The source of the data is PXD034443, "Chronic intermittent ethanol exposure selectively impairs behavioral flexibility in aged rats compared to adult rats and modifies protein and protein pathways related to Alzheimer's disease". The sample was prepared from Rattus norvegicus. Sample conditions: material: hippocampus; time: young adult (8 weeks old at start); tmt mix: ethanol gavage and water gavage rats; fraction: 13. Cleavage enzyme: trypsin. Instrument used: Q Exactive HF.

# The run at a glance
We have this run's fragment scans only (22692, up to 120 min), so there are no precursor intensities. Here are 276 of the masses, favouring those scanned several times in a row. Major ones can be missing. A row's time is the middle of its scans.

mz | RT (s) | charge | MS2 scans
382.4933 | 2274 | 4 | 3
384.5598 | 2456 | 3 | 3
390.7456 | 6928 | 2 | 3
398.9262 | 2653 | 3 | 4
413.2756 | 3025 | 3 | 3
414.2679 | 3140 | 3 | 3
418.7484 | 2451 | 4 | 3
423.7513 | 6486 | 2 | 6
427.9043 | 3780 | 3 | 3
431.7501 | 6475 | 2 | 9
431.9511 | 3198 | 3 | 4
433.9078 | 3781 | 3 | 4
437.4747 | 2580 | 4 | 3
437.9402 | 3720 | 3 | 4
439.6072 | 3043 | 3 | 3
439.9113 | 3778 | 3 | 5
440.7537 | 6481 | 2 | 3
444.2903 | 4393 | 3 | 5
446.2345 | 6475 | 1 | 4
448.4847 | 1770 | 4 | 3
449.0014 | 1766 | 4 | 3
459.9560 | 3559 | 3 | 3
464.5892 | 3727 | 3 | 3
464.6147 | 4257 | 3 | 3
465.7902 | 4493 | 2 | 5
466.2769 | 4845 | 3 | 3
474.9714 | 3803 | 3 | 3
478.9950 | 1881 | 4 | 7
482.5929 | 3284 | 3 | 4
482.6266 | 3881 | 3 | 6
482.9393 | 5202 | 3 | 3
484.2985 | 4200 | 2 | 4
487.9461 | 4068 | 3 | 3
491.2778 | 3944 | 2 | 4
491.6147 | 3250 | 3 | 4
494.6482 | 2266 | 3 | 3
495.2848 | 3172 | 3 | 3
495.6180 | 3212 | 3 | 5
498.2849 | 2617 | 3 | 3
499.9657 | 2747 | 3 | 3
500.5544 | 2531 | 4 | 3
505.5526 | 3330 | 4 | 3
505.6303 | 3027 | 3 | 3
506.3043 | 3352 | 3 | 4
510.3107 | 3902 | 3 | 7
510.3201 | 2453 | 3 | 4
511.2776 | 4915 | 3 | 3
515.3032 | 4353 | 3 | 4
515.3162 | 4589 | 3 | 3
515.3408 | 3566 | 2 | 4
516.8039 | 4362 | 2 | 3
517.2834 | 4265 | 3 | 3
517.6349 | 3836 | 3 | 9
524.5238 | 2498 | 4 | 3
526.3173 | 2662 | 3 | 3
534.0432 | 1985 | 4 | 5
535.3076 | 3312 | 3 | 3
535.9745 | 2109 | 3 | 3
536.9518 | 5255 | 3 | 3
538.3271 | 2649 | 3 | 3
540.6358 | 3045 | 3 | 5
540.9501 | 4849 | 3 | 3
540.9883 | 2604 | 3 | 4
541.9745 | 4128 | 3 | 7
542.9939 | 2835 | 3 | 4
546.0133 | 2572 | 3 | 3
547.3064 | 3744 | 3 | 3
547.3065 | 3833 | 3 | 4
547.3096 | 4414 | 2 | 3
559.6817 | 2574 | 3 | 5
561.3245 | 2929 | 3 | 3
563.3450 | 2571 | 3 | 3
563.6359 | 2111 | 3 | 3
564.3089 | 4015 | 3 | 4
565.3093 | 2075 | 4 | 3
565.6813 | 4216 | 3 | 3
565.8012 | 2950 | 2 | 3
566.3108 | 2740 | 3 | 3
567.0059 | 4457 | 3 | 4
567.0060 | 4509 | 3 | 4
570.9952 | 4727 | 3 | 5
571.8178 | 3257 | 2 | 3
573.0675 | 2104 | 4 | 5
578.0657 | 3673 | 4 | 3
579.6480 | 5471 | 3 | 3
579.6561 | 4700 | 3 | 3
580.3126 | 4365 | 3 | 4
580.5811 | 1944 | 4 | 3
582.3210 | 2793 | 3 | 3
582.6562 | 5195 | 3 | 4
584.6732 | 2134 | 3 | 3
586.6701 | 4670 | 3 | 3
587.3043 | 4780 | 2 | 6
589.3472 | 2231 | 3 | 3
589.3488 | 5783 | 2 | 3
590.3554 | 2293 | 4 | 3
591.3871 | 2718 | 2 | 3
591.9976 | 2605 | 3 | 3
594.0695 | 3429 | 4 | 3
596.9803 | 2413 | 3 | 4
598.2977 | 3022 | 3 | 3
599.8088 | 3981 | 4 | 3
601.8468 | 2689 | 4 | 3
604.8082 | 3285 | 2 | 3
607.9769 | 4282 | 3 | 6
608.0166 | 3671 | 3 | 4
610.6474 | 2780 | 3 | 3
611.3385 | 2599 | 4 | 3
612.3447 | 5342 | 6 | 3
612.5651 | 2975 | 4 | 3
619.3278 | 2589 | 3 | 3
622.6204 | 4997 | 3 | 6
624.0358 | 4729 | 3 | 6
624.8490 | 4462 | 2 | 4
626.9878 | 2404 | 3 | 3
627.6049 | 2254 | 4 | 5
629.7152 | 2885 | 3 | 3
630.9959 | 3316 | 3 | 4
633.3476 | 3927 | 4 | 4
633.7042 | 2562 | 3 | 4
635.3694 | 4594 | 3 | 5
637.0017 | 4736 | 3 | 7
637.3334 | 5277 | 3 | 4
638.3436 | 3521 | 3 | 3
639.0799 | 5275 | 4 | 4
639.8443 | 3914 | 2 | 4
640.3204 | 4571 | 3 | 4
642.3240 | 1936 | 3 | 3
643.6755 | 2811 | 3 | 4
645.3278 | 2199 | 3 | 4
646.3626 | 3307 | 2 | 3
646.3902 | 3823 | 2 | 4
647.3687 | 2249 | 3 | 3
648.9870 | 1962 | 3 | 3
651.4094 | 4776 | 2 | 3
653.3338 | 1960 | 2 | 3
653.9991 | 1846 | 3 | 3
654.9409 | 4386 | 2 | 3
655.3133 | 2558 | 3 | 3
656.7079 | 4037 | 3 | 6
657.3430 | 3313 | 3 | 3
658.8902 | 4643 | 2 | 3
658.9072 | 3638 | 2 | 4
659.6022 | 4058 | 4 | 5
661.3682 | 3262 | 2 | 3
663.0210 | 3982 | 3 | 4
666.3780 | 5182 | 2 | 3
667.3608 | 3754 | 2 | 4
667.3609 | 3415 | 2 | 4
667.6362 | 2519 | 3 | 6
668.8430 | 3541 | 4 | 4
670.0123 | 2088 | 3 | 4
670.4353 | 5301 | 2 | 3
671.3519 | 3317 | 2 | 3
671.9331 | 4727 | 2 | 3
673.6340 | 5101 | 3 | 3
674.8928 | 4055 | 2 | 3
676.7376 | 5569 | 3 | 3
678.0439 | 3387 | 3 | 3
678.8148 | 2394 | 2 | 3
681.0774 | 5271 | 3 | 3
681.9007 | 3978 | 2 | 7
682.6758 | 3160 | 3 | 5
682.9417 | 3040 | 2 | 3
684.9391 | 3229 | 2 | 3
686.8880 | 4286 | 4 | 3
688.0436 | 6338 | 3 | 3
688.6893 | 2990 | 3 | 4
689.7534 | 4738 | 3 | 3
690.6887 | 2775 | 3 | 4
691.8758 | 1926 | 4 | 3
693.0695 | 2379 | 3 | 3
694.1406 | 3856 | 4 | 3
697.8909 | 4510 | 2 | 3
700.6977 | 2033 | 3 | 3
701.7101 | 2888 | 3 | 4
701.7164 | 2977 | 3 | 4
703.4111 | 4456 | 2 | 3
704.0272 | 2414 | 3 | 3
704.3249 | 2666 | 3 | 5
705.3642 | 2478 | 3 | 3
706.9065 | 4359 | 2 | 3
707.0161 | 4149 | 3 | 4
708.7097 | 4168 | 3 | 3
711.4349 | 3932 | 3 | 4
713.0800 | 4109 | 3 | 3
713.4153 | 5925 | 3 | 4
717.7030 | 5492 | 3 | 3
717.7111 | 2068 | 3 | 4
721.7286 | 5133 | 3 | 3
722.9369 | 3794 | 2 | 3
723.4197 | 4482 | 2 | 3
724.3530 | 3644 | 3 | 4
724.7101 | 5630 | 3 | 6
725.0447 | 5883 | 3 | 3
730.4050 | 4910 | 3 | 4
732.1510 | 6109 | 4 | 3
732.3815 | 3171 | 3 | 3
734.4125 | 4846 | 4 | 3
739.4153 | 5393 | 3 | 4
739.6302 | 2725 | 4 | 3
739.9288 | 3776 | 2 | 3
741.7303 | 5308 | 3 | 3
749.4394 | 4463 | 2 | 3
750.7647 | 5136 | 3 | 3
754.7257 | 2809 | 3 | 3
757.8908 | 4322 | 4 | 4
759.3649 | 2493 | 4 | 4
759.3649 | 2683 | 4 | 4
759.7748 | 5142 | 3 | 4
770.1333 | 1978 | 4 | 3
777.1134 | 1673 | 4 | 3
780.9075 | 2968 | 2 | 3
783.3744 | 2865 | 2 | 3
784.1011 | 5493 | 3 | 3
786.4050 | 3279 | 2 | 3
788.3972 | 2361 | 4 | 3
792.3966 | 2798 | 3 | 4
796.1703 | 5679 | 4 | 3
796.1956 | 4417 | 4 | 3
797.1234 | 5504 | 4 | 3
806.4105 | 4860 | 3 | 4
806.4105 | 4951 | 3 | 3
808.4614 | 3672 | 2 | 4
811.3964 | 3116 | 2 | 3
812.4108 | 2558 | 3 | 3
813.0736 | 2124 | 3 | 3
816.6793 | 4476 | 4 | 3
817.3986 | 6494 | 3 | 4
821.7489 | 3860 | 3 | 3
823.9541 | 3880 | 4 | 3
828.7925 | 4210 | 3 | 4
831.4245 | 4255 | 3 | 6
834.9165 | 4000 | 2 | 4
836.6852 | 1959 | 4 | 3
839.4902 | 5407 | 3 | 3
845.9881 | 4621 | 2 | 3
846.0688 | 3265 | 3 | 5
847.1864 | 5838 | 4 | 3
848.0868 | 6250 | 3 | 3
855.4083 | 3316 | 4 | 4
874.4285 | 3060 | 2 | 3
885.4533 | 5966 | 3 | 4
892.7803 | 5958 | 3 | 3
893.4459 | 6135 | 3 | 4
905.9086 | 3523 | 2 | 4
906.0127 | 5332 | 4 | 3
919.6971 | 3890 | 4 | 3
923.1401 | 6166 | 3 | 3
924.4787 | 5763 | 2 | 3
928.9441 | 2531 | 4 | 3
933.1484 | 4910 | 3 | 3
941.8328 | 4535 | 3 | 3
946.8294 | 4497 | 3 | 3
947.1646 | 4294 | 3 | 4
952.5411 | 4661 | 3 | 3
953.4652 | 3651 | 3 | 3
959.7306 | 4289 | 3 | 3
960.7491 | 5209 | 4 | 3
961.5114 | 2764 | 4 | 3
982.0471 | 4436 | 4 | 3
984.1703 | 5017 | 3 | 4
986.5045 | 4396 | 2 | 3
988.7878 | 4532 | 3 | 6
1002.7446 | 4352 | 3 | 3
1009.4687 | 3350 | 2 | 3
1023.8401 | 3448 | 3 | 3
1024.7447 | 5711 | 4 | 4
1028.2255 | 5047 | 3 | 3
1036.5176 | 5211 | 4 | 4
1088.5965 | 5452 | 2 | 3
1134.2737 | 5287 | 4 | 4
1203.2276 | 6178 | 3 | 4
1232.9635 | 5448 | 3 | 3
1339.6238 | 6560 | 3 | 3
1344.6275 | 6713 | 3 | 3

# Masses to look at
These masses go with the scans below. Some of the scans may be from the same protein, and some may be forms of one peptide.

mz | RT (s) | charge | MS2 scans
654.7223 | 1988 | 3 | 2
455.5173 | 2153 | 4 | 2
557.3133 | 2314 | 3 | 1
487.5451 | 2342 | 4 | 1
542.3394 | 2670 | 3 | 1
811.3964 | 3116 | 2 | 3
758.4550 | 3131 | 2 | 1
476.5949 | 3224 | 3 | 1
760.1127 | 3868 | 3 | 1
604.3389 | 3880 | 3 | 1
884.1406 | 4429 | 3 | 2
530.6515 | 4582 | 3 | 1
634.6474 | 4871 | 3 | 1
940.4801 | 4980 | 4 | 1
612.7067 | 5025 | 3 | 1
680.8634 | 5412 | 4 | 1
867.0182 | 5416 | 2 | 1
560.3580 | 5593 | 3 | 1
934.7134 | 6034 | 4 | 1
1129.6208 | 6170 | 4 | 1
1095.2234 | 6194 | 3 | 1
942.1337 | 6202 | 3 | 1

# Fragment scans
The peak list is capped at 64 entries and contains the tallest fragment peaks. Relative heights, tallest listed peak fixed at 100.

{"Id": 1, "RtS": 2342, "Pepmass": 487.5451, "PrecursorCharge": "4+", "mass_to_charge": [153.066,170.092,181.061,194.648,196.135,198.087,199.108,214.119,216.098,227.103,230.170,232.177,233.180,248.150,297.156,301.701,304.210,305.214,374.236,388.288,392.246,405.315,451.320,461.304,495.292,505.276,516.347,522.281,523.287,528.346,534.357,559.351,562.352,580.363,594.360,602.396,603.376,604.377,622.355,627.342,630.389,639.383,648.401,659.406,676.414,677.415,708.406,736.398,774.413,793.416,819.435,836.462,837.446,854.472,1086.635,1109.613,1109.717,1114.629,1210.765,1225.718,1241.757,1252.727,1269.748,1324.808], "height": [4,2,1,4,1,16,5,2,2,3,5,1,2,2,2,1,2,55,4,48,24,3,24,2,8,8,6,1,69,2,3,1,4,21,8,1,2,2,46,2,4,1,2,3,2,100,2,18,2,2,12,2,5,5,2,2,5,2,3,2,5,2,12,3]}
Ions assigned:
- 451.320: y1 +K(+304.21)
- 580.363: y2 +E
- 677.415: y3 +P
- 1109.717: y4 +K(+304.21)
- 1210.765: y5 +T
- 1324.808: y6 +N
- 392.246: b1 +(+304.21)-S
- 523.287: b2 +M
- 622.355: b3 +V
- 736.398: b4 +N
- 837.446: b5 +T
- 1269.748: b6 +K(+304.21)
- 562.352: y2-H2O
- 659.406: y3-H2O
- 505.276: b2-H2O
- 819.435: b5-H2O
- 1252.727: b6-NH3
- 495.292: a2
- 594.360: a3
- 708.406: a4
- 1241.757: a6
- 198.087: int(NT-H2O)
- 199.108: int(PE-CO)
- 214.119: int(VN)
- 216.098: int(NT)
- 227.103: int(PE)
- 516.347: int(TK(+304.21)-H2O)
- 534.357: int(TK(+304.21))
- 630.389: int(NTK(+304.21)-H2O)
- 648.401: int(NTK(+304.21))
- 305.214: tag ion
Likeliest peptide: (+304.21)-SMVNTK(+304.21)PEK(+304.21) at M+1, 0.99

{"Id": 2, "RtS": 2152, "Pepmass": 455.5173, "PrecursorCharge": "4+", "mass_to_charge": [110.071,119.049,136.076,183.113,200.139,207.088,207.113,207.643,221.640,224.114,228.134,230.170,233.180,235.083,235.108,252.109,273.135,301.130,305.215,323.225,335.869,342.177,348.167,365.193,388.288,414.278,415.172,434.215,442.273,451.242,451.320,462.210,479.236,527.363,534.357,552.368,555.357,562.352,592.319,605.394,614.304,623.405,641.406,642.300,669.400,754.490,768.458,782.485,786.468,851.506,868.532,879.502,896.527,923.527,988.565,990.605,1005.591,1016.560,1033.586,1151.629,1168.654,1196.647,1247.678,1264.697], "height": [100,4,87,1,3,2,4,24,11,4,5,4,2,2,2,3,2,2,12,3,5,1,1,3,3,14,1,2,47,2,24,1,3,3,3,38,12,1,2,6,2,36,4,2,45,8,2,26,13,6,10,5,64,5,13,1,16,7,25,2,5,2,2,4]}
Ions assigned:
- 451.320: y1 +K(+304.21)
- 552.368: y2 +T
- 623.405: y3 +A
- 786.468: y4 +Y
- 923.527: y5 +H
- 1264.697: y8 +NLN
- 442.273: b1 +(+304.21)-H
- 221.640: b1++
- 555.357: b2 +I
- 669.400: b3 +N
- 782.485: b4 +L
- 896.527: b5 +N
- 1033.586: b6 +H
- 1196.647: b7 +Y
- 534.357: y2-H2O
- 605.394: y3-H2O
- 768.458: y4-H2O
- 1247.678: y8-NH3
- 879.502: b5-NH3
- 1016.560: b6-NH3
- 414.278: a1
- 527.363: a2
- 641.406: a3
- 754.490: a4
- 868.532: a5
- 1005.591: a6
- 1168.654: a7
- 200.139: int(IN-CO)
- 207.113: int(YA-CO)
- 224.114: int(NH-CO)
- 228.134: int(IN)
- 235.108: int(YA)
- 252.109: int(NH)
- 273.135: int(HY-CO)
- 301.130: int(HY)
- 342.177: int(NLN)
- 365.193: int(LNH)
- 415.172: int(NHY)
- 479.236: int(NLNH)
- 110.071: immonium H
- 136.076: immonium Y
- 305.215: tag ion
Likeliest peptide: (+304.21)-HINLNHYATK(+304.21), 0.99

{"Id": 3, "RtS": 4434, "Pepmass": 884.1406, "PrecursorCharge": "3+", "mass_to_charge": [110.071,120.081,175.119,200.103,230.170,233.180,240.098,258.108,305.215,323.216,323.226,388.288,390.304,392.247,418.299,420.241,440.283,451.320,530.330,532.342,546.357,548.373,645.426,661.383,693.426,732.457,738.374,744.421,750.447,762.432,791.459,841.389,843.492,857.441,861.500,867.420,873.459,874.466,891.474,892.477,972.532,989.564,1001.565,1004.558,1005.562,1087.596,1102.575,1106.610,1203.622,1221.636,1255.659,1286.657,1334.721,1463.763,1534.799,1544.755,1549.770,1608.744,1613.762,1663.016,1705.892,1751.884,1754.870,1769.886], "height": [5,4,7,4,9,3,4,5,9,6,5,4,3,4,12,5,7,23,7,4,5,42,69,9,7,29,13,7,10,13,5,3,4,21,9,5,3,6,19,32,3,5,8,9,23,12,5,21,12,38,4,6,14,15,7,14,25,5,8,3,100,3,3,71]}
Ions assigned:
- 451.320: y1 +K(+304.21)
- 548.373: y2 +P
- 645.426: y3 +P
- 323.216: y3++
- 732.457: y4 +S
- 861.500: y5 +E
- 989.564: y6 +Q
- 418.299: b1 +(+304.21)-L
- 532.342: b2 +N
- 661.383: b3 +E
- 762.432: b4 +T
- 891.474: b5 +E
- 1004.558: b6 +L
- 843.492: y5-H2O
- 972.532: y6-NH3
- 744.421: b4-H2O
- 873.459: b5-H2O
- 1087.596: b7-H2O
- 390.304: a1
- 305.215: tag ion
Likeliest peptide: (+304.21)-LNETELTDLEAQQESPPK(+304.21), 0.99

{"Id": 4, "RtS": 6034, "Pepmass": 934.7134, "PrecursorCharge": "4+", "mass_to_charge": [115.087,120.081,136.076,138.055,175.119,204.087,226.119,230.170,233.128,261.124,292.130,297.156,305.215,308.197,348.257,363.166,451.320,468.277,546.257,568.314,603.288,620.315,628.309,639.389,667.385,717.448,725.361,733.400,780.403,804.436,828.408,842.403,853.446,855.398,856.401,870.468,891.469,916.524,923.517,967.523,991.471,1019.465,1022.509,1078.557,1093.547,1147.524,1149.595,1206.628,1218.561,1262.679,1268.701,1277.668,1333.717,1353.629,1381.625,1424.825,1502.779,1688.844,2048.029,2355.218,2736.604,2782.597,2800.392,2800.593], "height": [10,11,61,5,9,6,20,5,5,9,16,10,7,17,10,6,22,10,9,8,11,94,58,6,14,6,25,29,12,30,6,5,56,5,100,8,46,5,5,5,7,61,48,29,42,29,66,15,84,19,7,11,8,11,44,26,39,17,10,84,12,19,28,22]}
Ions assigned:
- 175.119: y1 +R
- 620.315: y6
- 733.400: y7 +I
- 804.436: y8 +A
- 891.469: y9 +S
- 1022.509: y10 +M
- 1093.547: y11 +A
- 1206.628: y12 +L
- 1277.668: y13 +A
- 1502.779: y15 +PQ
- 2355.218: y23
- 468.277: b1 +(+304.21)-Y
- 628.309: b2 +C(+57.02)
- 725.361: b3 +P
- 856.401: b4 +M
- 1019.465: b5 +Y
- 1147.524: b6 +Q
- 1218.561: b7 +A
- 1381.625: b8 +Y
- 603.288: y6-NH3
- 828.408: a4
- 991.471: a5
- 1353.629: a8
- 226.119: int(PQ)
- 233.128: int(YP-CO)
- 261.124: int(YP)
- 292.130: int(YQ)
- 297.156: int(PQA)
- 308.197: int(PPL)
- 363.166: int(YQA)
- 546.257: int(PYVGE)
- 568.314: int(PPLPY)
- 667.385: int(PPLPYV)
- 136.076: immonium Y
- 305.215: tag ion
Likeliest peptide: (+304.21)-YC(+57.02)PMYQAYPPLPYVGEPQALAMSAIPGAGYR, 0.99

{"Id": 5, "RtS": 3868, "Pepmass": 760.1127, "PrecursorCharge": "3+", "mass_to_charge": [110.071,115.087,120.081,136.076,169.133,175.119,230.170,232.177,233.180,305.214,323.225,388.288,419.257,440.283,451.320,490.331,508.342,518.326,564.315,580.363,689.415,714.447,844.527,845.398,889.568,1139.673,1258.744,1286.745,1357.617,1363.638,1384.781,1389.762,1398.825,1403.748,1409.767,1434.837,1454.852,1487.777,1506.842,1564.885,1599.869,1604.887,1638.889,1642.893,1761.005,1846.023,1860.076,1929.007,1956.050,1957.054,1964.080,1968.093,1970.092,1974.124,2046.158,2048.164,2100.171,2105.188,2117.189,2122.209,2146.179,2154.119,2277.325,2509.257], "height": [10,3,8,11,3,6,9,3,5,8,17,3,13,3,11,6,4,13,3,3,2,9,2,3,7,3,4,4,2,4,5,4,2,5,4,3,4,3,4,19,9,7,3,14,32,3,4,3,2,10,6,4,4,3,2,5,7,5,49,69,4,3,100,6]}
Ions assigned:
- 451.320: y1 +K(+304.21)
- 580.363: y2 +E
- 889.568: y5 +PLV
- 1564.885: y10
- 1761.005: y12 +PV
- 1860.076: y13 +V
- 419.257: b1 +(+304.21)-N
- 518.326: b2 +V
- 714.447: b4 +PV
- 1389.762: b9
- 490.331: a2
- 1139.673: precursor++
- 136.076: immonium Y
- 305.214: tag ion
Likeliest peptide: (+304.21)-NVPVPVYC(+57.02)RPLVEK(+304.21), 0.99

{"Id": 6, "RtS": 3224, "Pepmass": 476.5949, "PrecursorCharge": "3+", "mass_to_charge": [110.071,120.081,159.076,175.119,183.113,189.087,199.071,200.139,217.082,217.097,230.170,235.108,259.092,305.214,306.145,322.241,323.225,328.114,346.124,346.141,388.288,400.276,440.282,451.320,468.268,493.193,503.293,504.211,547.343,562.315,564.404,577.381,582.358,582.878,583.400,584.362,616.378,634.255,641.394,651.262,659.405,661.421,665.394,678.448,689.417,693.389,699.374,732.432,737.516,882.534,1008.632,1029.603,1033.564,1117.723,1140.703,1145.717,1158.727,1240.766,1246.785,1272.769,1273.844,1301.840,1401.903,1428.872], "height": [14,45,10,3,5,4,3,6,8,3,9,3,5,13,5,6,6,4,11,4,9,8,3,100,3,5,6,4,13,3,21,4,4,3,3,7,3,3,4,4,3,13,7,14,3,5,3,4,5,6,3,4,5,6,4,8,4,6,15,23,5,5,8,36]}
Ions assigned:
- 451.320: y1 +K(+304.21)
- 564.404: y2 +I
- 678.448: y3 +N
- 159.076: b2 +SA
- 306.145: b3 +F
- 651.262: b6 +SEE
- 661.421: y3-NH3
- 504.211: b5-H2O
- 328.114: int(SEE-H2O)
- 346.124: int(SEE)
- 493.193: int(FSEE)
- 120.081: immonium F
- 305.214: tag ion
Likeliest peptide: SAFSEEVNIK(+304.21), 0.99

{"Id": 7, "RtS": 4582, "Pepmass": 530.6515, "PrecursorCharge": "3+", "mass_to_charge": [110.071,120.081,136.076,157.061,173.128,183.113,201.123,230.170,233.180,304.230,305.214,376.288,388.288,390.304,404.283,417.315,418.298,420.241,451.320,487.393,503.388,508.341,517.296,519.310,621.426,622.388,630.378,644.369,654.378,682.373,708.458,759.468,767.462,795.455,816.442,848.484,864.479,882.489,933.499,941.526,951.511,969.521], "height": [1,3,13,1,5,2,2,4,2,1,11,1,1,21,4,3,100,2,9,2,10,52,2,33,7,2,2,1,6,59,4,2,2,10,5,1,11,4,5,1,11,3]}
Ions assigned:
- 451.320: y1 +K(+304.21)
- 508.341: y2 +G
- 621.426: y3 +L
- 708.458: y4 +S
- 404.283: b1 +(+304.21)-V
- 519.310: b2 +D
- 682.373: b3 +Y
- 795.455: b4 +L
- 882.489: b5 +S
- 969.521: b6 +S
- 864.479: b5-H2O
- 951.511: b6-H2O
- 376.288: a1
- 654.378: a3
- 767.462: a4
- 941.526: a6
- 173.128: int(LS-CO)
- 183.113: int(LS-H2O)
- 201.123: int(LS)
- 136.076: immonium Y
- 305.214: tag ion
Likeliest peptide: (+304.21)-VDYLSSLGK(+304.21), 0.99

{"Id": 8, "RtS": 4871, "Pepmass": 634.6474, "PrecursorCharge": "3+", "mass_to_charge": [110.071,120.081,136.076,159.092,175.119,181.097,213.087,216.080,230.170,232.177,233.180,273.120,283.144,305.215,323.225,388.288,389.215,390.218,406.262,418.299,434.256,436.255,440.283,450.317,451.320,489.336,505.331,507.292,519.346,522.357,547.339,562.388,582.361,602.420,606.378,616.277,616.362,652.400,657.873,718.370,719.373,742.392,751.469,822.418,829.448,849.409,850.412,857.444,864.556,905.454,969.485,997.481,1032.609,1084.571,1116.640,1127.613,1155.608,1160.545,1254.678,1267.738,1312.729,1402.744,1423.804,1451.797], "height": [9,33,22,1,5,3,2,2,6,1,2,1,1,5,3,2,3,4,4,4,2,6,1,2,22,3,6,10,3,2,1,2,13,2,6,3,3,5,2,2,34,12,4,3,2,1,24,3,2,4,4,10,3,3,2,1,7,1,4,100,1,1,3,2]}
Ions assigned:
- 451.320: y1 +K(+304.21)
- 582.361: y2 +M
- 742.392: y3 +C(+57.02)
- 905.454: y4 +Y
- 436.255: b1 +(+304.21)-M
- 507.292: b2 +A
- 719.373: b4 +PD
- 850.412: b5 +M
- 997.481: b6 +F
- 1160.545: b7 +Y
- 822.418: a5
- 969.485: a6
- 213.087: int(PD)
- 120.081: immonium F
- 136.076: immonium Y
- 305.215: tag ion
Likeliest peptide: (+304.21)-MAPDMFYC(+57.02)MK(+304.21), 0.99

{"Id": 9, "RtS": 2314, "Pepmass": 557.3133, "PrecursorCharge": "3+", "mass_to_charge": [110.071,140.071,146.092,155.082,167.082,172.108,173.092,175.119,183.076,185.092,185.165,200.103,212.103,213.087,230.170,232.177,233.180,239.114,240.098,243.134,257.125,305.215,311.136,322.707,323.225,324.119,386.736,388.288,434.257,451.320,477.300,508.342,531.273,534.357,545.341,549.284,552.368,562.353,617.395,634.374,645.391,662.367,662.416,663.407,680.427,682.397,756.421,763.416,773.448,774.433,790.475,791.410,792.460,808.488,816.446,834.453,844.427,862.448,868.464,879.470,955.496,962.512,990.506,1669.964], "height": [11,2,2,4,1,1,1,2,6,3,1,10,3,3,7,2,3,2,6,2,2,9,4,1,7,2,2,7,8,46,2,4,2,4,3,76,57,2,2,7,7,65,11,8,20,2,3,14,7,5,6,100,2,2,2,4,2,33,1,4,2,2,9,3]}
Ions assigned:
- 451.320: y1 +K(+304.21)
- 552.368: y2 +T
- 680.427: y3 +Q
- 808.488: y4 +Q
- 434.257: b1 +(+304.21)-E
- 549.284: b2 +D
- 662.367: b3 +L
- 791.410: b4 +E
- 862.448: b5 +A
- 990.506: b6 +Q
- 534.357: y2-H2O
- 662.416: y3-H2O
- 663.407: y3-NH3
- 790.475: y4-H2O
- 531.273: b2-H2O
- 634.374: a3
- 763.416: a4
- 834.453: a5
- 962.512: a6
- 172.108: int(AQ-CO)
- 200.103: int(AQ)
- 243.134: int(LE)
- 257.125: int(QQ)
- 305.215: tag ion
Likeliest peptide: (+304.21)-EDLEAQQTK(+304.21), 0.99

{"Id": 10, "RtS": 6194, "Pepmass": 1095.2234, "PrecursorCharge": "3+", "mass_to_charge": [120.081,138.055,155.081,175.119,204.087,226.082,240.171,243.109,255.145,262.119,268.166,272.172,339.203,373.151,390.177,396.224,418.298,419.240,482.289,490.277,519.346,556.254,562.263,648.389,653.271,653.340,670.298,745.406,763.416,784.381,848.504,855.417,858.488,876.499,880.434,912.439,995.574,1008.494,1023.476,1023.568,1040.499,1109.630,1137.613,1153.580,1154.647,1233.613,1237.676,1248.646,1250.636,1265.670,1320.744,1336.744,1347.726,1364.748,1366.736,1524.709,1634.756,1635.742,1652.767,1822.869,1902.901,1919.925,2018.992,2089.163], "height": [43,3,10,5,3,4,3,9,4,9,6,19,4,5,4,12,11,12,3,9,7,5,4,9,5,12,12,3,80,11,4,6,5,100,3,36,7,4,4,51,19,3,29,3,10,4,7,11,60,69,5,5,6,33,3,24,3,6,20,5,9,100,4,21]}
Ions assigned:
- 175.119: y1 +R
- 272.172: y2 +P
- 419.240: y3 +F
- 490.277: y4 +A
- 653.340: y5 +Y
- 784.381: y6 +M
- 855.417: y7 +A
- 912.439: y8 +G
- 1040.499: y9 +Q
- 1153.580: y10 +L
- 1250.636: y11 +P
- 1524.709: y13 +C(+57.02)N
- 1652.767: y14 +Q
- 1822.869: y16 +GI
- 1919.925: y17 +P
- 2018.992: y18 +V
- 418.298: b1 +(+304.21)-L
- 519.346: b2 +T
- 648.389: b3 +E
- 763.416: b4 +D
- 876.499: b5 +L
- 1023.568: b6 +F
- 1137.613: b7 +N
- 1265.670: b8 +Q
- 1364.748: b9 +V
- 255.145: y2-NH3
- 1023.476: y9-NH3
- 1233.613: y11-NH3
- 1635.742: y14-NH3
- 1902.901: y17-NH3
- 745.406: b4-H2O
- 858.488: b5-H2O
- 1248.646: b8-NH3
- 848.504: a5
- 995.574: a6
- 1237.676: a8
- 1336.744: a9
- 155.081: int(PG)
- 243.109: int(NQ)
- 262.119: int(FN)
- 268.166: int(PGI)
- 339.203: int(PLQ)
- 390.177: int(FNQ)
- 396.224: int(PGIQ)
- 556.254: int(PGIQC(+57.02))
- 670.298: int(PGIQC(+57.02)N)
- 120.081: immonium F
Likeliest peptide: (+304.21)-LTEDLFNQVPGIQC(+57.02)NPLQGAMYAFPR, 0.99

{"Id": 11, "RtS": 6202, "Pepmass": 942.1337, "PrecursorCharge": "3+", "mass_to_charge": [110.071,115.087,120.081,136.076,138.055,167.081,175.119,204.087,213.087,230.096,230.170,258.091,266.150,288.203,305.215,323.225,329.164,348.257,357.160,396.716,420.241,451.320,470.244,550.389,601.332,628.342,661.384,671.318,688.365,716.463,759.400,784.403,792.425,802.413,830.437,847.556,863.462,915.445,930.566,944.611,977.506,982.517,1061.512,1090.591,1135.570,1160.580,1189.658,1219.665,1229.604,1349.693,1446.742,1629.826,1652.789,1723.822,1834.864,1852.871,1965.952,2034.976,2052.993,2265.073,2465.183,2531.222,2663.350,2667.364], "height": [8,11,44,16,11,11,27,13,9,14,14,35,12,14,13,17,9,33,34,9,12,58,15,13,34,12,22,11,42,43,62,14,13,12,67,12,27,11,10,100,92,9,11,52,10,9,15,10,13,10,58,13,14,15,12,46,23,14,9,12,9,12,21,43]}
Ions assigned:
- 175.119: y1 +R
- 288.203: y2 +L
- 601.332: y5 +PSE
- 688.365: y6 +S
- 759.400: y7 +A
- 830.437: y8 +A
- 977.506: y9 +F
- 1090.591: y10 +L
- 1189.658: y11 +V
- 1349.693: y12 +C(+57.02)
- 1446.742: y13 +P
- 802.413: b8
- 1061.512: b10 +MQ
- 1160.580: b11 +V
- 671.318: b7-H2O
- 784.403: b8-H2O
- 915.445: b9-H2O
- 1229.604: b12-H2O
- 230.096: int(PC(+57.02)-CO)
- 258.091: int(PC(+57.02))
- 357.160: int(PC(+57.02)V)
- 470.244: int(PC(+57.02)VL)
- 120.081: immonium F
Likeliest peptide: TAGSVC(+57.02)LLMQVSMPC(+57.02)VLFAASPSELR, 0.99

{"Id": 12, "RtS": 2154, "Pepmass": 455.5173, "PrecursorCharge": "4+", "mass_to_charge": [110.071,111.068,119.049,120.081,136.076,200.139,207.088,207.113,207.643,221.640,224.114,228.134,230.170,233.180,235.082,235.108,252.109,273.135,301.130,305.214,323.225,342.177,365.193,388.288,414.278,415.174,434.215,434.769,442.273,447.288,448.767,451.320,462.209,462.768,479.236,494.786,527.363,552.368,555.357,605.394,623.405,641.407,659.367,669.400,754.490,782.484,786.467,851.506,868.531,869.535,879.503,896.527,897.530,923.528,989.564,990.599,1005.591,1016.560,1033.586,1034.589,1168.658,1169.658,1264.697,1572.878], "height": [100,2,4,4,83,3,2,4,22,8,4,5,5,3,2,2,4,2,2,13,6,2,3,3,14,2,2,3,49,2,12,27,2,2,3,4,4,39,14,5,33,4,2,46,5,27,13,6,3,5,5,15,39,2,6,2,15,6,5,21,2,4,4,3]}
The same precursor as scan 2 and at about the same time. Shared peaks include that scan's b5, b6, y1, y2, y3, y4, y5 and y8.
Ions assigned:
- 451.320: y1 +K(+304.21)
- 552.368: y2 +T
- 623.405: y3 +A
- 786.467: y4 +Y
- 923.528: y5 +H
- 1264.697: y8 +NLN
- 442.273: b1 +(+304.21)-H
- 221.640: b1++
- 555.357: b2 +I
- 669.400: b3 +N
- 782.484: b4 +L
- 896.527: b5 +N
- 448.767: b5++
- 1033.586: b6 +H
- 605.394: y3-H2O
- 879.503: b5-NH3
- 1016.560: b6-NH3
- 414.278: a1
- 527.363: a2
- 641.407: a3
- 754.490: a4
- 868.531: a5
- 1005.591: a6
- 200.139: int(IN-CO)
- 207.113: int(YA-CO)
- 224.114: int(NH-CO)
- 228.134: int(IN)
- 235.108: int(YA)
- 252.109: int(NH)
- 273.135: int(HY-CO)
- 301.130: int(HY)
- 342.177: int(NLN)
- 365.193: int(LNH)
- 415.174: int(NHY)
- 479.236: int(NLNH)
- 110.071: immonium H
- 136.076: immonium Y
- 305.214: tag ion
Likeliest peptide: (+304.21)-HINLNHYATK(+304.21), 0.99

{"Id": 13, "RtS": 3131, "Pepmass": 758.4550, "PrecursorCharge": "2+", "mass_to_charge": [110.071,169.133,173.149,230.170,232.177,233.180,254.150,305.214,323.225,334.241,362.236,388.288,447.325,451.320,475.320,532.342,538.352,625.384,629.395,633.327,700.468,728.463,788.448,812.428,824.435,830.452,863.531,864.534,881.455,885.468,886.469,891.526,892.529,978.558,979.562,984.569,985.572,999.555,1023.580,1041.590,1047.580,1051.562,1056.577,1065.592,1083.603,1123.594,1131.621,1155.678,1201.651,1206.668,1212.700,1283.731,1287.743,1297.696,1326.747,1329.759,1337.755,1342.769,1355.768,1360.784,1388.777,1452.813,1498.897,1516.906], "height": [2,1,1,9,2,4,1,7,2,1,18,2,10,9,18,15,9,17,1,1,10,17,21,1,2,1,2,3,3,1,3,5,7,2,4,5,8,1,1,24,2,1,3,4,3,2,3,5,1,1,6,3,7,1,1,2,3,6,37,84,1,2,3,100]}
Ions assigned:
- 451.320: y1 +K(+304.21)
- 538.352: y2 +S
- 625.384: y3 +S
- 788.448: y4 +Y
- 984.569: y6 +PV
- 1041.590: y7 +G
- 362.236: b1 +(+304.21)-G
- 475.320: b2 +I
- 532.342: b3 +G
- 629.395: b4 +P
- 728.463: b5 +V
- 891.526: b6 +Y
- 978.558: b7 +S
- 1065.592: b8 +S
- 1023.580: y7-H2O
- 1047.580: b8-H2O
- 334.241: a1
- 447.325: a2
- 700.468: a5
- 863.531: a6
- 254.150: int(GPV)
- 305.214: tag ion
Likeliest peptide: (+304.21)-GIGPVYSSK(+304.21), 0.99

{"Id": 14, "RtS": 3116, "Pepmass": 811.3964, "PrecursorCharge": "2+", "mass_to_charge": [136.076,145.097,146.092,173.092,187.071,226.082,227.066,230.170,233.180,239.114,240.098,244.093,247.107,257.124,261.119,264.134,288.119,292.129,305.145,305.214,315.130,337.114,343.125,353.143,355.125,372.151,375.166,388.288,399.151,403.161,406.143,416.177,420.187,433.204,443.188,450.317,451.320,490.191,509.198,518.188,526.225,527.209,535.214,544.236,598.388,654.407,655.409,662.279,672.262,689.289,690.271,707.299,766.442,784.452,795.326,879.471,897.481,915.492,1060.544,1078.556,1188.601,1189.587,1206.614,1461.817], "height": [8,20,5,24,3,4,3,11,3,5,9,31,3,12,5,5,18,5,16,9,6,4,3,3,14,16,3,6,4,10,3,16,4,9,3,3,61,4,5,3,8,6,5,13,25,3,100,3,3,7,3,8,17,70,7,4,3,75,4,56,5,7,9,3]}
Ions assigned:
- 451.320: y1 +K(+304.21)
- 598.388: y2 +F
- 655.409: y3 +G
- 784.452: y4 +E
- 915.492: y5 +M
- 1078.556: y6 +Y
- 1206.614: y7 +Q
- 173.092: b2 +TA
- 288.119: b3 +D
- 416.177: b4 +Q
- 544.236: b5 +Q
- 707.299: b6 +Y
- 766.442: y4-H2O
- 897.481: y5-H2O
- 1060.544: y6-H2O
- 1188.601: y7-H2O
- 1189.587: y7-NH3
- 399.151: b4-NH3
- 526.225: b5-H2O
- 527.209: b5-NH3
- 689.289: b6-H2O
- 690.271: b6-NH3
- 145.097: a2
- 187.071: int(AD)
- 244.093: int(DQ)
- 257.124: int(QQ)
- 264.134: int(QY-CO)
- 292.129: int(QY)
- 315.130: int(ADQ)
- 372.151: int(DQQ)
- 420.187: int(QQY)
- 443.188: int(ADQQ)
- 535.214: int(DQQY)
- 136.076: immonium Y
- 305.214: tag ion
Likeliest peptide: TADQQYMEGFK(+304.21), 0.99

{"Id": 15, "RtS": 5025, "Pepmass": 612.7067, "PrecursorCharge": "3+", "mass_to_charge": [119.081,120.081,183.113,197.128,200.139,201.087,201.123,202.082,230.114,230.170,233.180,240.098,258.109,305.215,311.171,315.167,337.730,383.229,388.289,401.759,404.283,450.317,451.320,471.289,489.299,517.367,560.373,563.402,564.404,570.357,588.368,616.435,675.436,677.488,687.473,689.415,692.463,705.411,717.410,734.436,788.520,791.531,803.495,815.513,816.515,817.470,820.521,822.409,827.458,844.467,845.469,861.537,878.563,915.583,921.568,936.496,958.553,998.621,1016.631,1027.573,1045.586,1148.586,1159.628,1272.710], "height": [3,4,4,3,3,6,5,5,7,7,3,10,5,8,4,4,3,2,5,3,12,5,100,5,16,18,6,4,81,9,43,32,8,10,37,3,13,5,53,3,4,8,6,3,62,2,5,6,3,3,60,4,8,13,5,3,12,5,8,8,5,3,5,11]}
Ions assigned:
- 451.320: y1 +K(+304.21)
- 564.404: y2 +I
- 677.488: y3 +L
- 791.531: y4 +N
- 878.563: y5 +S
- 489.299: b2 +(+304.21)-PS
- 588.368: b3 +V
- 717.410: b4 +E
- 845.469: b5 +Q
- 958.553: b6 +L
- 1045.586: b7 +S
- 1159.628: b8 +N
- 1272.710: b9 +L
- 861.537: y5-NH3
- 471.289: b2-H2O
- 570.357: b3-H2O
- 827.458: b5-H2O
- 1027.573: b7-H2O
- 560.373: a3
- 689.415: a4
- 817.470: a5
- 183.113: int(LS-H2O)
- 201.123: int(LS)
- 202.082: int(SN)
- 230.114: int(EQ-CO)
- 240.098: int(EQ-H2O)
- 258.109: int(EQ)
- 315.167: int(LSN)
- 305.215: tag ion
Likeliest peptide: (+304.21)-PSVEQLSNLIK(+304.21), 0.99

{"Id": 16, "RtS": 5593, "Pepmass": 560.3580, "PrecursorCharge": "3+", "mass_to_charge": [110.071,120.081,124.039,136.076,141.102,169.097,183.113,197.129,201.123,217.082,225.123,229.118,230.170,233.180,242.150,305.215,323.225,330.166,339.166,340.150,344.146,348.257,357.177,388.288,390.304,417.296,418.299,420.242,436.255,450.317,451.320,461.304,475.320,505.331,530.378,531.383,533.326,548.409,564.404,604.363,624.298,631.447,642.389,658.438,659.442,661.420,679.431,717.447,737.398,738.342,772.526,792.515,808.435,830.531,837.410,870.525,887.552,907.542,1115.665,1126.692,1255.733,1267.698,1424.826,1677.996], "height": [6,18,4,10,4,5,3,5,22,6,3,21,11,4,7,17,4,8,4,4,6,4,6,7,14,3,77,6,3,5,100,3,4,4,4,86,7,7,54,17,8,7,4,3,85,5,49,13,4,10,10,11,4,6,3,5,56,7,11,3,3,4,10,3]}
Ions assigned:
- 451.320: y1 +K(+304.21)
- 564.404: y2 +L
- 679.431: y3 +D
- 792.515: y4 +L
- 907.542: y5 +D
- 418.299: b1 +(+304.21)-I
- 531.383: b2 +I
- 659.442: b3 +Q
- 772.526: b4 +L
- 887.552: b5 +D
- 1115.665: b7 +LD
- 661.420: y3-H2O
- 870.525: b5-NH3
- 390.304: a1
- 631.447: a3
- 201.123: int(LD-CO)
- 229.118: int(LD)
- 242.150: int(IQ)
- 344.146: int(DLD)
- 357.177: int(QLD)
- 305.215: tag ion
Likeliest peptide: (+304.21)-IIQLDLDLK(+304.21), 0.99

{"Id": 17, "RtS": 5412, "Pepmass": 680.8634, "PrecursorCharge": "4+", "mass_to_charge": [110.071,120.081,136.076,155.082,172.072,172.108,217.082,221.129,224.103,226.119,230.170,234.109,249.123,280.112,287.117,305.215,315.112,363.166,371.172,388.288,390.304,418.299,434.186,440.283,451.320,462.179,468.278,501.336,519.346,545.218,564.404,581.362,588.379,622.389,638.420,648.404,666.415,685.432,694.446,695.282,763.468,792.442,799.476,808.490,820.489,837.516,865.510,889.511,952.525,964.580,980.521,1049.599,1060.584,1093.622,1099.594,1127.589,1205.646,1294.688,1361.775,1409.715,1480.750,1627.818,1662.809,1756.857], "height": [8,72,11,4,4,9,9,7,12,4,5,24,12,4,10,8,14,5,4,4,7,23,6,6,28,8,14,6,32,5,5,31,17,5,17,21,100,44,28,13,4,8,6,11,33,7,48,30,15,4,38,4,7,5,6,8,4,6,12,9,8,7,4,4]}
Ions assigned:
- 451.320: y1 +K(+304.21)
- 588.379: y2 +H
- 685.432: y3 +P
- 799.476: y4 +N
- 1060.584: y6 +NF
- 1294.688: y8 +SF
- 1409.715: y9 +D
- 1480.750: y10 +A
- 1627.818: y11 +F
- 1756.857: y12 +E
- 468.278: b1 +(+304.21)-Y
- 581.362: b2 +L
- 694.446: b3 +L
- 808.490: b4 +N
- 865.510: b5 +G
- 964.580: b6 +V
- 1093.622: b7 +E
- 440.283: a1
- 837.516: a5
- 172.072: int(NG)
- 110.071: immonium H
- 120.081: immonium F
- 136.076: immonium Y
- 305.215: tag ion
Likeliest peptide: (+304.21)-YLLNGVEFADSFNFNPHK(+304.21), 0.99

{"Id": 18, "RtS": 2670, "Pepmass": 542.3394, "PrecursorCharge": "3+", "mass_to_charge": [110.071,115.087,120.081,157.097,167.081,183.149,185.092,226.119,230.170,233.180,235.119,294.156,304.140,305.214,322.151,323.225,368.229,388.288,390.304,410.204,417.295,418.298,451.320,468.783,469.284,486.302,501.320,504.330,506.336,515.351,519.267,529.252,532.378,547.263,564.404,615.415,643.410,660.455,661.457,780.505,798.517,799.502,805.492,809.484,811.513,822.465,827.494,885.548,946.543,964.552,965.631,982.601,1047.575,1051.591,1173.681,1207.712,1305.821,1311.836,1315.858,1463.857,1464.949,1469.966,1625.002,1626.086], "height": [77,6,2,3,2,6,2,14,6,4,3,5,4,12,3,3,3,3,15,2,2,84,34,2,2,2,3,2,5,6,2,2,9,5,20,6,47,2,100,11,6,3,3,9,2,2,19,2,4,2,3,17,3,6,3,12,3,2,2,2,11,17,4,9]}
Ions assigned:
- 451.320: y1 +K(+304.21)
- 564.404: y2 +L
- 661.457: y3 +P
- 798.517: y4 +H
- 885.548: y5 +S
- 982.601: y6 +P
- 1207.712: y8 +PQ
- 418.298: b1 +(+304.21)-I
- 515.351: b2 +P
- 643.410: b3 +Q
- 827.494: b5 +PS
- 964.552: b6 +H
- 780.505: y4-H2O
- 809.484: b5-H2O
- 946.543: b6-H2O
- 390.304: a1
- 615.415: a3
- 799.502: a5
- 1625.002: precursor
- 157.097: int(PS-CO)
- 167.081: int(PS-H2O)
- 185.092: int(PS)
- 226.119: int(PQ)
- 235.119: int(HP)
- 304.140: int(PSH-H2O)
- 322.151: int(PSH)
- 410.204: int(PQPS)
- 547.263: int(PQPSH)
- 110.071: immonium H
- 305.214: tag ion
Likeliest peptide: (+304.21)-IPQPSHPLK(+304.21), 0.99

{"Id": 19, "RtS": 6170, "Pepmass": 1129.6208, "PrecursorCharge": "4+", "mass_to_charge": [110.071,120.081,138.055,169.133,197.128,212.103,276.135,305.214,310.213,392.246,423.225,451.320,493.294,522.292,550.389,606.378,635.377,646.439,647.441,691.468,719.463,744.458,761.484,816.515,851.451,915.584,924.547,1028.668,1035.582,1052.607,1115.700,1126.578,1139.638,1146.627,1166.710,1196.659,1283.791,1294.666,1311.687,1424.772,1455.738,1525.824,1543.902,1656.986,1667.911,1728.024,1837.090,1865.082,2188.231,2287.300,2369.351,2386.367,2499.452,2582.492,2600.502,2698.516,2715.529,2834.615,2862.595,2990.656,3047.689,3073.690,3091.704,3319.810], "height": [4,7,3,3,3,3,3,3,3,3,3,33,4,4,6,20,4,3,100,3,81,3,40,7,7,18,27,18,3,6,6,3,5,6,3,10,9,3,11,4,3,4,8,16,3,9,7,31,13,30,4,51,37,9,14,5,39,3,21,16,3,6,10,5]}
Ions assigned:
- 451.320: y1 +K(+304.21)
- 550.389: y2 +V
- 647.441: y3 +P
- 761.484: y4 +N
- 924.547: y5 +Y
- 1052.607: y6 +Q
- 1139.638: y7 +S
- 1196.659: y8 +G
- 1311.687: y9 +D
- 1424.772: y10 +L
- 1525.824: y11 +T
- 392.246: b1 +(+304.21)-S
- 493.294: b2 +T
- 606.378: b3 +L
- 719.463: b4 +I
- 816.515: b5 +P
- 915.584: b6 +V
- 1028.668: b7 +L
- 1115.700: b8 +S
- 1543.902: b12
- 1656.986: b13 +L
- 1728.024: b14 +A
- 1865.082: b15 +H
- 2188.231: b18 +PPE
- 2287.300: b19 +V
- 2386.367: b20 +V
- 2499.452: b21 +L
- 2600.502: b22 +T
- 2715.529: b23 +D
- 2862.595: b24 +F
- 2990.656: b25 +Q
- 3091.704: b26 +T
- 3319.810: b28 +LD
- 744.458: y4-NH3
- 1035.582: y6-NH3
- 1294.666: y9-NH3
- 1283.791: b10-H2O
- 2369.351: b20-NH3
- 2582.492: b22-H2O
- 2698.516: b23-NH3
- 3073.690: b26-H2O
- 691.468: a4
- 1837.090: a15
- 2834.615: a24
- 169.133: int(PV-CO)
- 197.128: int(PV)
- 212.103: int(NP)
- 276.135: int(FQ)
- 310.213: int(IPV)
- 423.225: int(PPEV)
- 522.292: int(PPEVV)
- 635.377: int(PPEVVL)
- 110.071: immonium H
- 120.081: immonium F
- 305.214: tag ion
Likeliest peptide: (+304.21)-STLIPVLSSVQNLAHPPEVVLTDFQTLDGSQYNPVK(+304.21), 0.99

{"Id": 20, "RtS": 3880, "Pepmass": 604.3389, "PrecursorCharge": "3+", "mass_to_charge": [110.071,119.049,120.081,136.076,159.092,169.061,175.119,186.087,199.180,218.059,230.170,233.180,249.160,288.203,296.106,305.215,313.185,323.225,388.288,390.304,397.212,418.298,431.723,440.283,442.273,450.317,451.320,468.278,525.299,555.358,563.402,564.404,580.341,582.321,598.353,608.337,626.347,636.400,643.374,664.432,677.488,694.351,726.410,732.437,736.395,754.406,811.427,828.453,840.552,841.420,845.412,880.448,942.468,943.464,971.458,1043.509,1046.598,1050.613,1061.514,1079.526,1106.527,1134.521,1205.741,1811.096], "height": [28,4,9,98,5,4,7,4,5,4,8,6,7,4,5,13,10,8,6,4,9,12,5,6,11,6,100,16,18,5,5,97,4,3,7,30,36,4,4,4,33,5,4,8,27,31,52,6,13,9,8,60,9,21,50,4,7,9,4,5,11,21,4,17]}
Ions assigned:
- 451.320: y1 +K(+304.21)
- 564.404: y2 +L
- 677.488: y3 +L
- 840.552: y4 +Y
- 468.278: b1 +(+304.21)-Y
- 525.299: b2 +G
- 626.347: b3 +T
- 754.406: b4 +Q
- 811.427: b5 +G
- 971.458: b6 +C(+57.02)
- 1134.521: b7 +Y
- 608.337: b3-H2O
- 736.395: b4-H2O
- 440.283: a1
- 598.353: a3
- 726.410: a4
- 943.464: a6
- 1106.527: a7
- 186.087: int(QG)
- 218.059: int(GC(+57.02))
- 136.076: immonium Y
- 305.215: tag ion
Likeliest peptide: (+304.21)-YGTQGC(+57.02)YLLK(+304.21), 0.99

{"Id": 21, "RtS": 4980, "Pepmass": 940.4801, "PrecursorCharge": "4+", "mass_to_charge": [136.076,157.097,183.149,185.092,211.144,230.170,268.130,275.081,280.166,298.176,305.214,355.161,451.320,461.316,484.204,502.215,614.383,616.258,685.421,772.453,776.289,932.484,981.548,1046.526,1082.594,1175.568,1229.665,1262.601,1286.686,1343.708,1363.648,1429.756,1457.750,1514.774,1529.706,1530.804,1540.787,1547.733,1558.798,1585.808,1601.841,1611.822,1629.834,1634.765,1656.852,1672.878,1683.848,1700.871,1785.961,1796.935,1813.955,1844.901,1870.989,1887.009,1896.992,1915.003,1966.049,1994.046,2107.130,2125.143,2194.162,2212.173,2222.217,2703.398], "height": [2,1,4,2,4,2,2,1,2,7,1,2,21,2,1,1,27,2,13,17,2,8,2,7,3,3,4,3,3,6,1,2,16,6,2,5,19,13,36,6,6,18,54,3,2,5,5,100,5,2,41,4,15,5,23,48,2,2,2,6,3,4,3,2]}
Ions assigned:
- 451.320: y1 +K(+304.21)
- 614.383: y2 +Y
- 685.421: y3 +A
- 772.453: y4 +S
- 932.484: y5 +C(+57.02)
- 1046.526: y6 +N
- 1175.568: y7 +E
- 1262.601: y8 +S
- 1363.648: y9 +T
- 1547.733: y11 +PS
- 1634.765: y12 +S
- 1844.901: y14 +PL
- 461.316: b1 +(+304.21)-R
- 981.548: b5
- 1082.594: b6 +T
- 1229.665: b7 +F
- 1286.686: b8 +G
- 1343.708: b9 +G
- 1457.750: b10 +N
- 1558.798: b11 +T
- 1629.834: b12 +A
- 1700.871: b13 +A
- 1813.955: b14 +L
- 1915.003: b15 +T
- 2125.143: b17 +PL
- 2212.173: b18 +S
- 1540.787: b11-H2O
- 1611.822: b12-H2O
- 1683.848: b13-NH3
- 1796.935: b14-NH3
- 1896.992: b15-H2O
- 1994.046: b16-H2O
- 2107.130: b17-H2O
- 2194.162: b18-H2O
- 1429.756: a10
- 1530.804: a11
- 1601.841: a12
- 1672.878: a13
- 1785.961: a14
- 1887.009: a15
- 157.097: int(SP-CO)
- 183.149: int(PL-CO)
- 185.092: int(SP)
- 211.144: int(PL)
- 275.081: int(NC(+57.02))
- 280.166: int(PLS-H2O)
- 298.176: int(PLS)
- 502.215: int(PSTSE)
- 616.258: int(PSTSEN)
- 136.076: immonium Y
- 305.214: tag ion
Likeliest peptide: (+304.21)-RPEFFTFGGNTAALTPLSPSTSENC(+57.02)SAYK(+304.21), 0.99

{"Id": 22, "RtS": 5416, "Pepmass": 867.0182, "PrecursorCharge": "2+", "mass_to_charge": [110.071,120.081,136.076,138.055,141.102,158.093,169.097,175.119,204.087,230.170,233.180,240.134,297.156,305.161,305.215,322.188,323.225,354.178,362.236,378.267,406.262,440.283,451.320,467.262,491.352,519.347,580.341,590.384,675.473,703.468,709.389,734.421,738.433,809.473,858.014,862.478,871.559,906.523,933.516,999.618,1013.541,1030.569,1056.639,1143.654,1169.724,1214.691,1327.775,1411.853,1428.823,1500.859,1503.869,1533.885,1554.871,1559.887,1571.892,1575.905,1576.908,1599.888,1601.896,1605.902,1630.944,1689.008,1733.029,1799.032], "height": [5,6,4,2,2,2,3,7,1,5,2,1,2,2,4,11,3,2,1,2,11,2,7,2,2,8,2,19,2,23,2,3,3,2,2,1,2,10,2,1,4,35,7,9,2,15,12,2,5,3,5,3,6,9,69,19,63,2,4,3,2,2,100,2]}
Ions assigned: nothing assigned
Likeliest peptide: no peptide assigned

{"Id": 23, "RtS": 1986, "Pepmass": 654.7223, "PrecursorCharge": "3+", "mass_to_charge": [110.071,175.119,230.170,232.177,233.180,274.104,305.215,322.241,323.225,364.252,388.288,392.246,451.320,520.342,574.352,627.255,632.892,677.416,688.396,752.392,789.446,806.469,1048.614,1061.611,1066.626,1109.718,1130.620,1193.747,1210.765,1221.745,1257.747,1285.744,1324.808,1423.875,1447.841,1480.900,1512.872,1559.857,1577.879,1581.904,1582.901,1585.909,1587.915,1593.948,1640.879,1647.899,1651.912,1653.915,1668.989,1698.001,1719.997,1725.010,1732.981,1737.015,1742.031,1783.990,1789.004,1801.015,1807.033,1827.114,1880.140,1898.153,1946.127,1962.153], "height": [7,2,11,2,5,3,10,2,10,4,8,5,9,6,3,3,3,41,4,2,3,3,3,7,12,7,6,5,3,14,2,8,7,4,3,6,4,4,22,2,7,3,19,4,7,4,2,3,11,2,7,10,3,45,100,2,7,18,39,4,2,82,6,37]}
Ions assigned:
- 451.320: y1 +K(+304.21)
- 677.416: y3 +PE
- 1109.718: y4 +K(+304.21)
- 1210.765: y5 +T
- 1324.808: y6 +N
- 1423.875: y7 +V
- 392.246: b1 +(+304.21)-S
- 752.392: b4 +M(+15.99)VN
- 1285.744: b6 +TK(+304.21)
- 1193.747: y5-NH3
- 574.352: b3-CH4SO
- 688.396: b4-CH4SO
- 789.446: b5-CH4SO
- 1221.745: b6-CH4SO
- 1447.841: b8-CH4SO
- 364.252: a1
- 1257.747: a6
- 1962.153: precursor
- 305.215: tag ion
Likeliest peptide: (+304.21)-SM(+15.99)VNTK(+304.21)PEK(+304.21), 0.90

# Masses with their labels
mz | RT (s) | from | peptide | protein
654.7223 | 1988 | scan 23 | (+304.21)-SM(+15.99)VNTK(+304.21)PEK(+304.21) | Cdc37
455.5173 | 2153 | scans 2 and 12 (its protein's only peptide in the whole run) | (+304.21)-HINLNHYATK(+304.21) | Ninj2 (rests on one peptide)
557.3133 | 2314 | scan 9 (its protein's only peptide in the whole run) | (+304.21)-EDLEAQQTK(+304.21) | Ccdc51 (rests on one peptide)
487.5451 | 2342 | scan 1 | (+304.21)-SMVNTK(+304.21)PEK(+304.21) at M+1 | Cdc37
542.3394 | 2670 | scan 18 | (+304.21)-IPQPSHPLK(+304.21) | Daam2
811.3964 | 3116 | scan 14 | TADQQYMEGFK(+304.21) | Cdc37
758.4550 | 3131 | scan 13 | (+304.21)-GIGPVYSSK(+304.21) | Adss2
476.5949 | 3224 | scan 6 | SAFSEEVNIK(+304.21) | Flot2
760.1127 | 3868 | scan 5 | (+304.21)-NVPVPVYC(+57.02)RPLVEK(+304.21) | Mapk8ip3
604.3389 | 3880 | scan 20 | (+304.21)-YGTQGC(+57.02)YLLK(+304.21) | Trappc8
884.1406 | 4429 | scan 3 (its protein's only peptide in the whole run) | (+304.21)-LNETELTDLEAQQESPPK(+304.21) | Slc39a10 (rests on one peptide)
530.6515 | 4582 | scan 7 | (+304.21)-VDYLSSLGK(+304.21) | Flot2
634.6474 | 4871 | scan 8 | (+304.21)-MAPDMFYC(+57.02)MK(+304.21) | Gpt2
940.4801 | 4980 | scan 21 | (+304.21)-RPEFFTFGGNTAALTPLSPSTSENC(+57.02)SAYK(+304.21) | Trappc8
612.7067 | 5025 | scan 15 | (+304.21)-PSVEQLSNLIK(+304.21) | Trappc8
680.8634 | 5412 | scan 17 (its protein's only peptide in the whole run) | (+304.21)-YLLNGVEFADSFNFNPHK(+304.21) | Ddc (rests on one peptide)
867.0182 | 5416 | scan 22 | unknown | -
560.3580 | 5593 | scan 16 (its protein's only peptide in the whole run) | (+304.21)-IIQLDLDLK(+304.21) | Xxylt1 (rests on one peptide)
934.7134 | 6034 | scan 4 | (+304.21)-YC(+57.02)PMYQAYPPLPYVGEPQALAMSAIPGAGYR | A1m
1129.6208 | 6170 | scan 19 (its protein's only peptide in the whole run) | (+304.21)-STLIPVLSSVQNLAHPPEVVLTDFQTLDGSQYNPVK(+304.21) | Coasy (rests on one peptide)
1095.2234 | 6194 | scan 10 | (+304.21)-LTEDLFNQVPGIQC(+57.02)NPLQGAMYAFPR | Gpt2
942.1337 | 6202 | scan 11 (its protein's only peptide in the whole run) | TAGSVC(+57.02)LLMQVSMPC(+57.02)VLFAASPSELR | Rtca (rests on one peptide)

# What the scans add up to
- Scans 1, 14 and 23: 2 peptides of Hsp90 co-chaperone Cdc37 (Cdc37, Q63692). These scans cover residues 128-136 and 244-254 of its 379 residues.
- Scans 6 and 7: 2 peptides of Flotillin-2 (Flot2, Q9Z2S9). These scans cover residues 161-169 and 224-233 of its 428 residues.
- Scans 8 and 10: 2 peptides of alanine transaminase (Gpt2, Q7TP13). These scans cover residues 544-569 and 585-594 of its 789 residues.
- Scans 15, 20 and 21: 3 peptides of Trafficking protein particle complex subunit 8 (Trappc8, F1M9W9). These scans cover residues 218-227, 959-987 and 1306-1316 of its 1440 residues.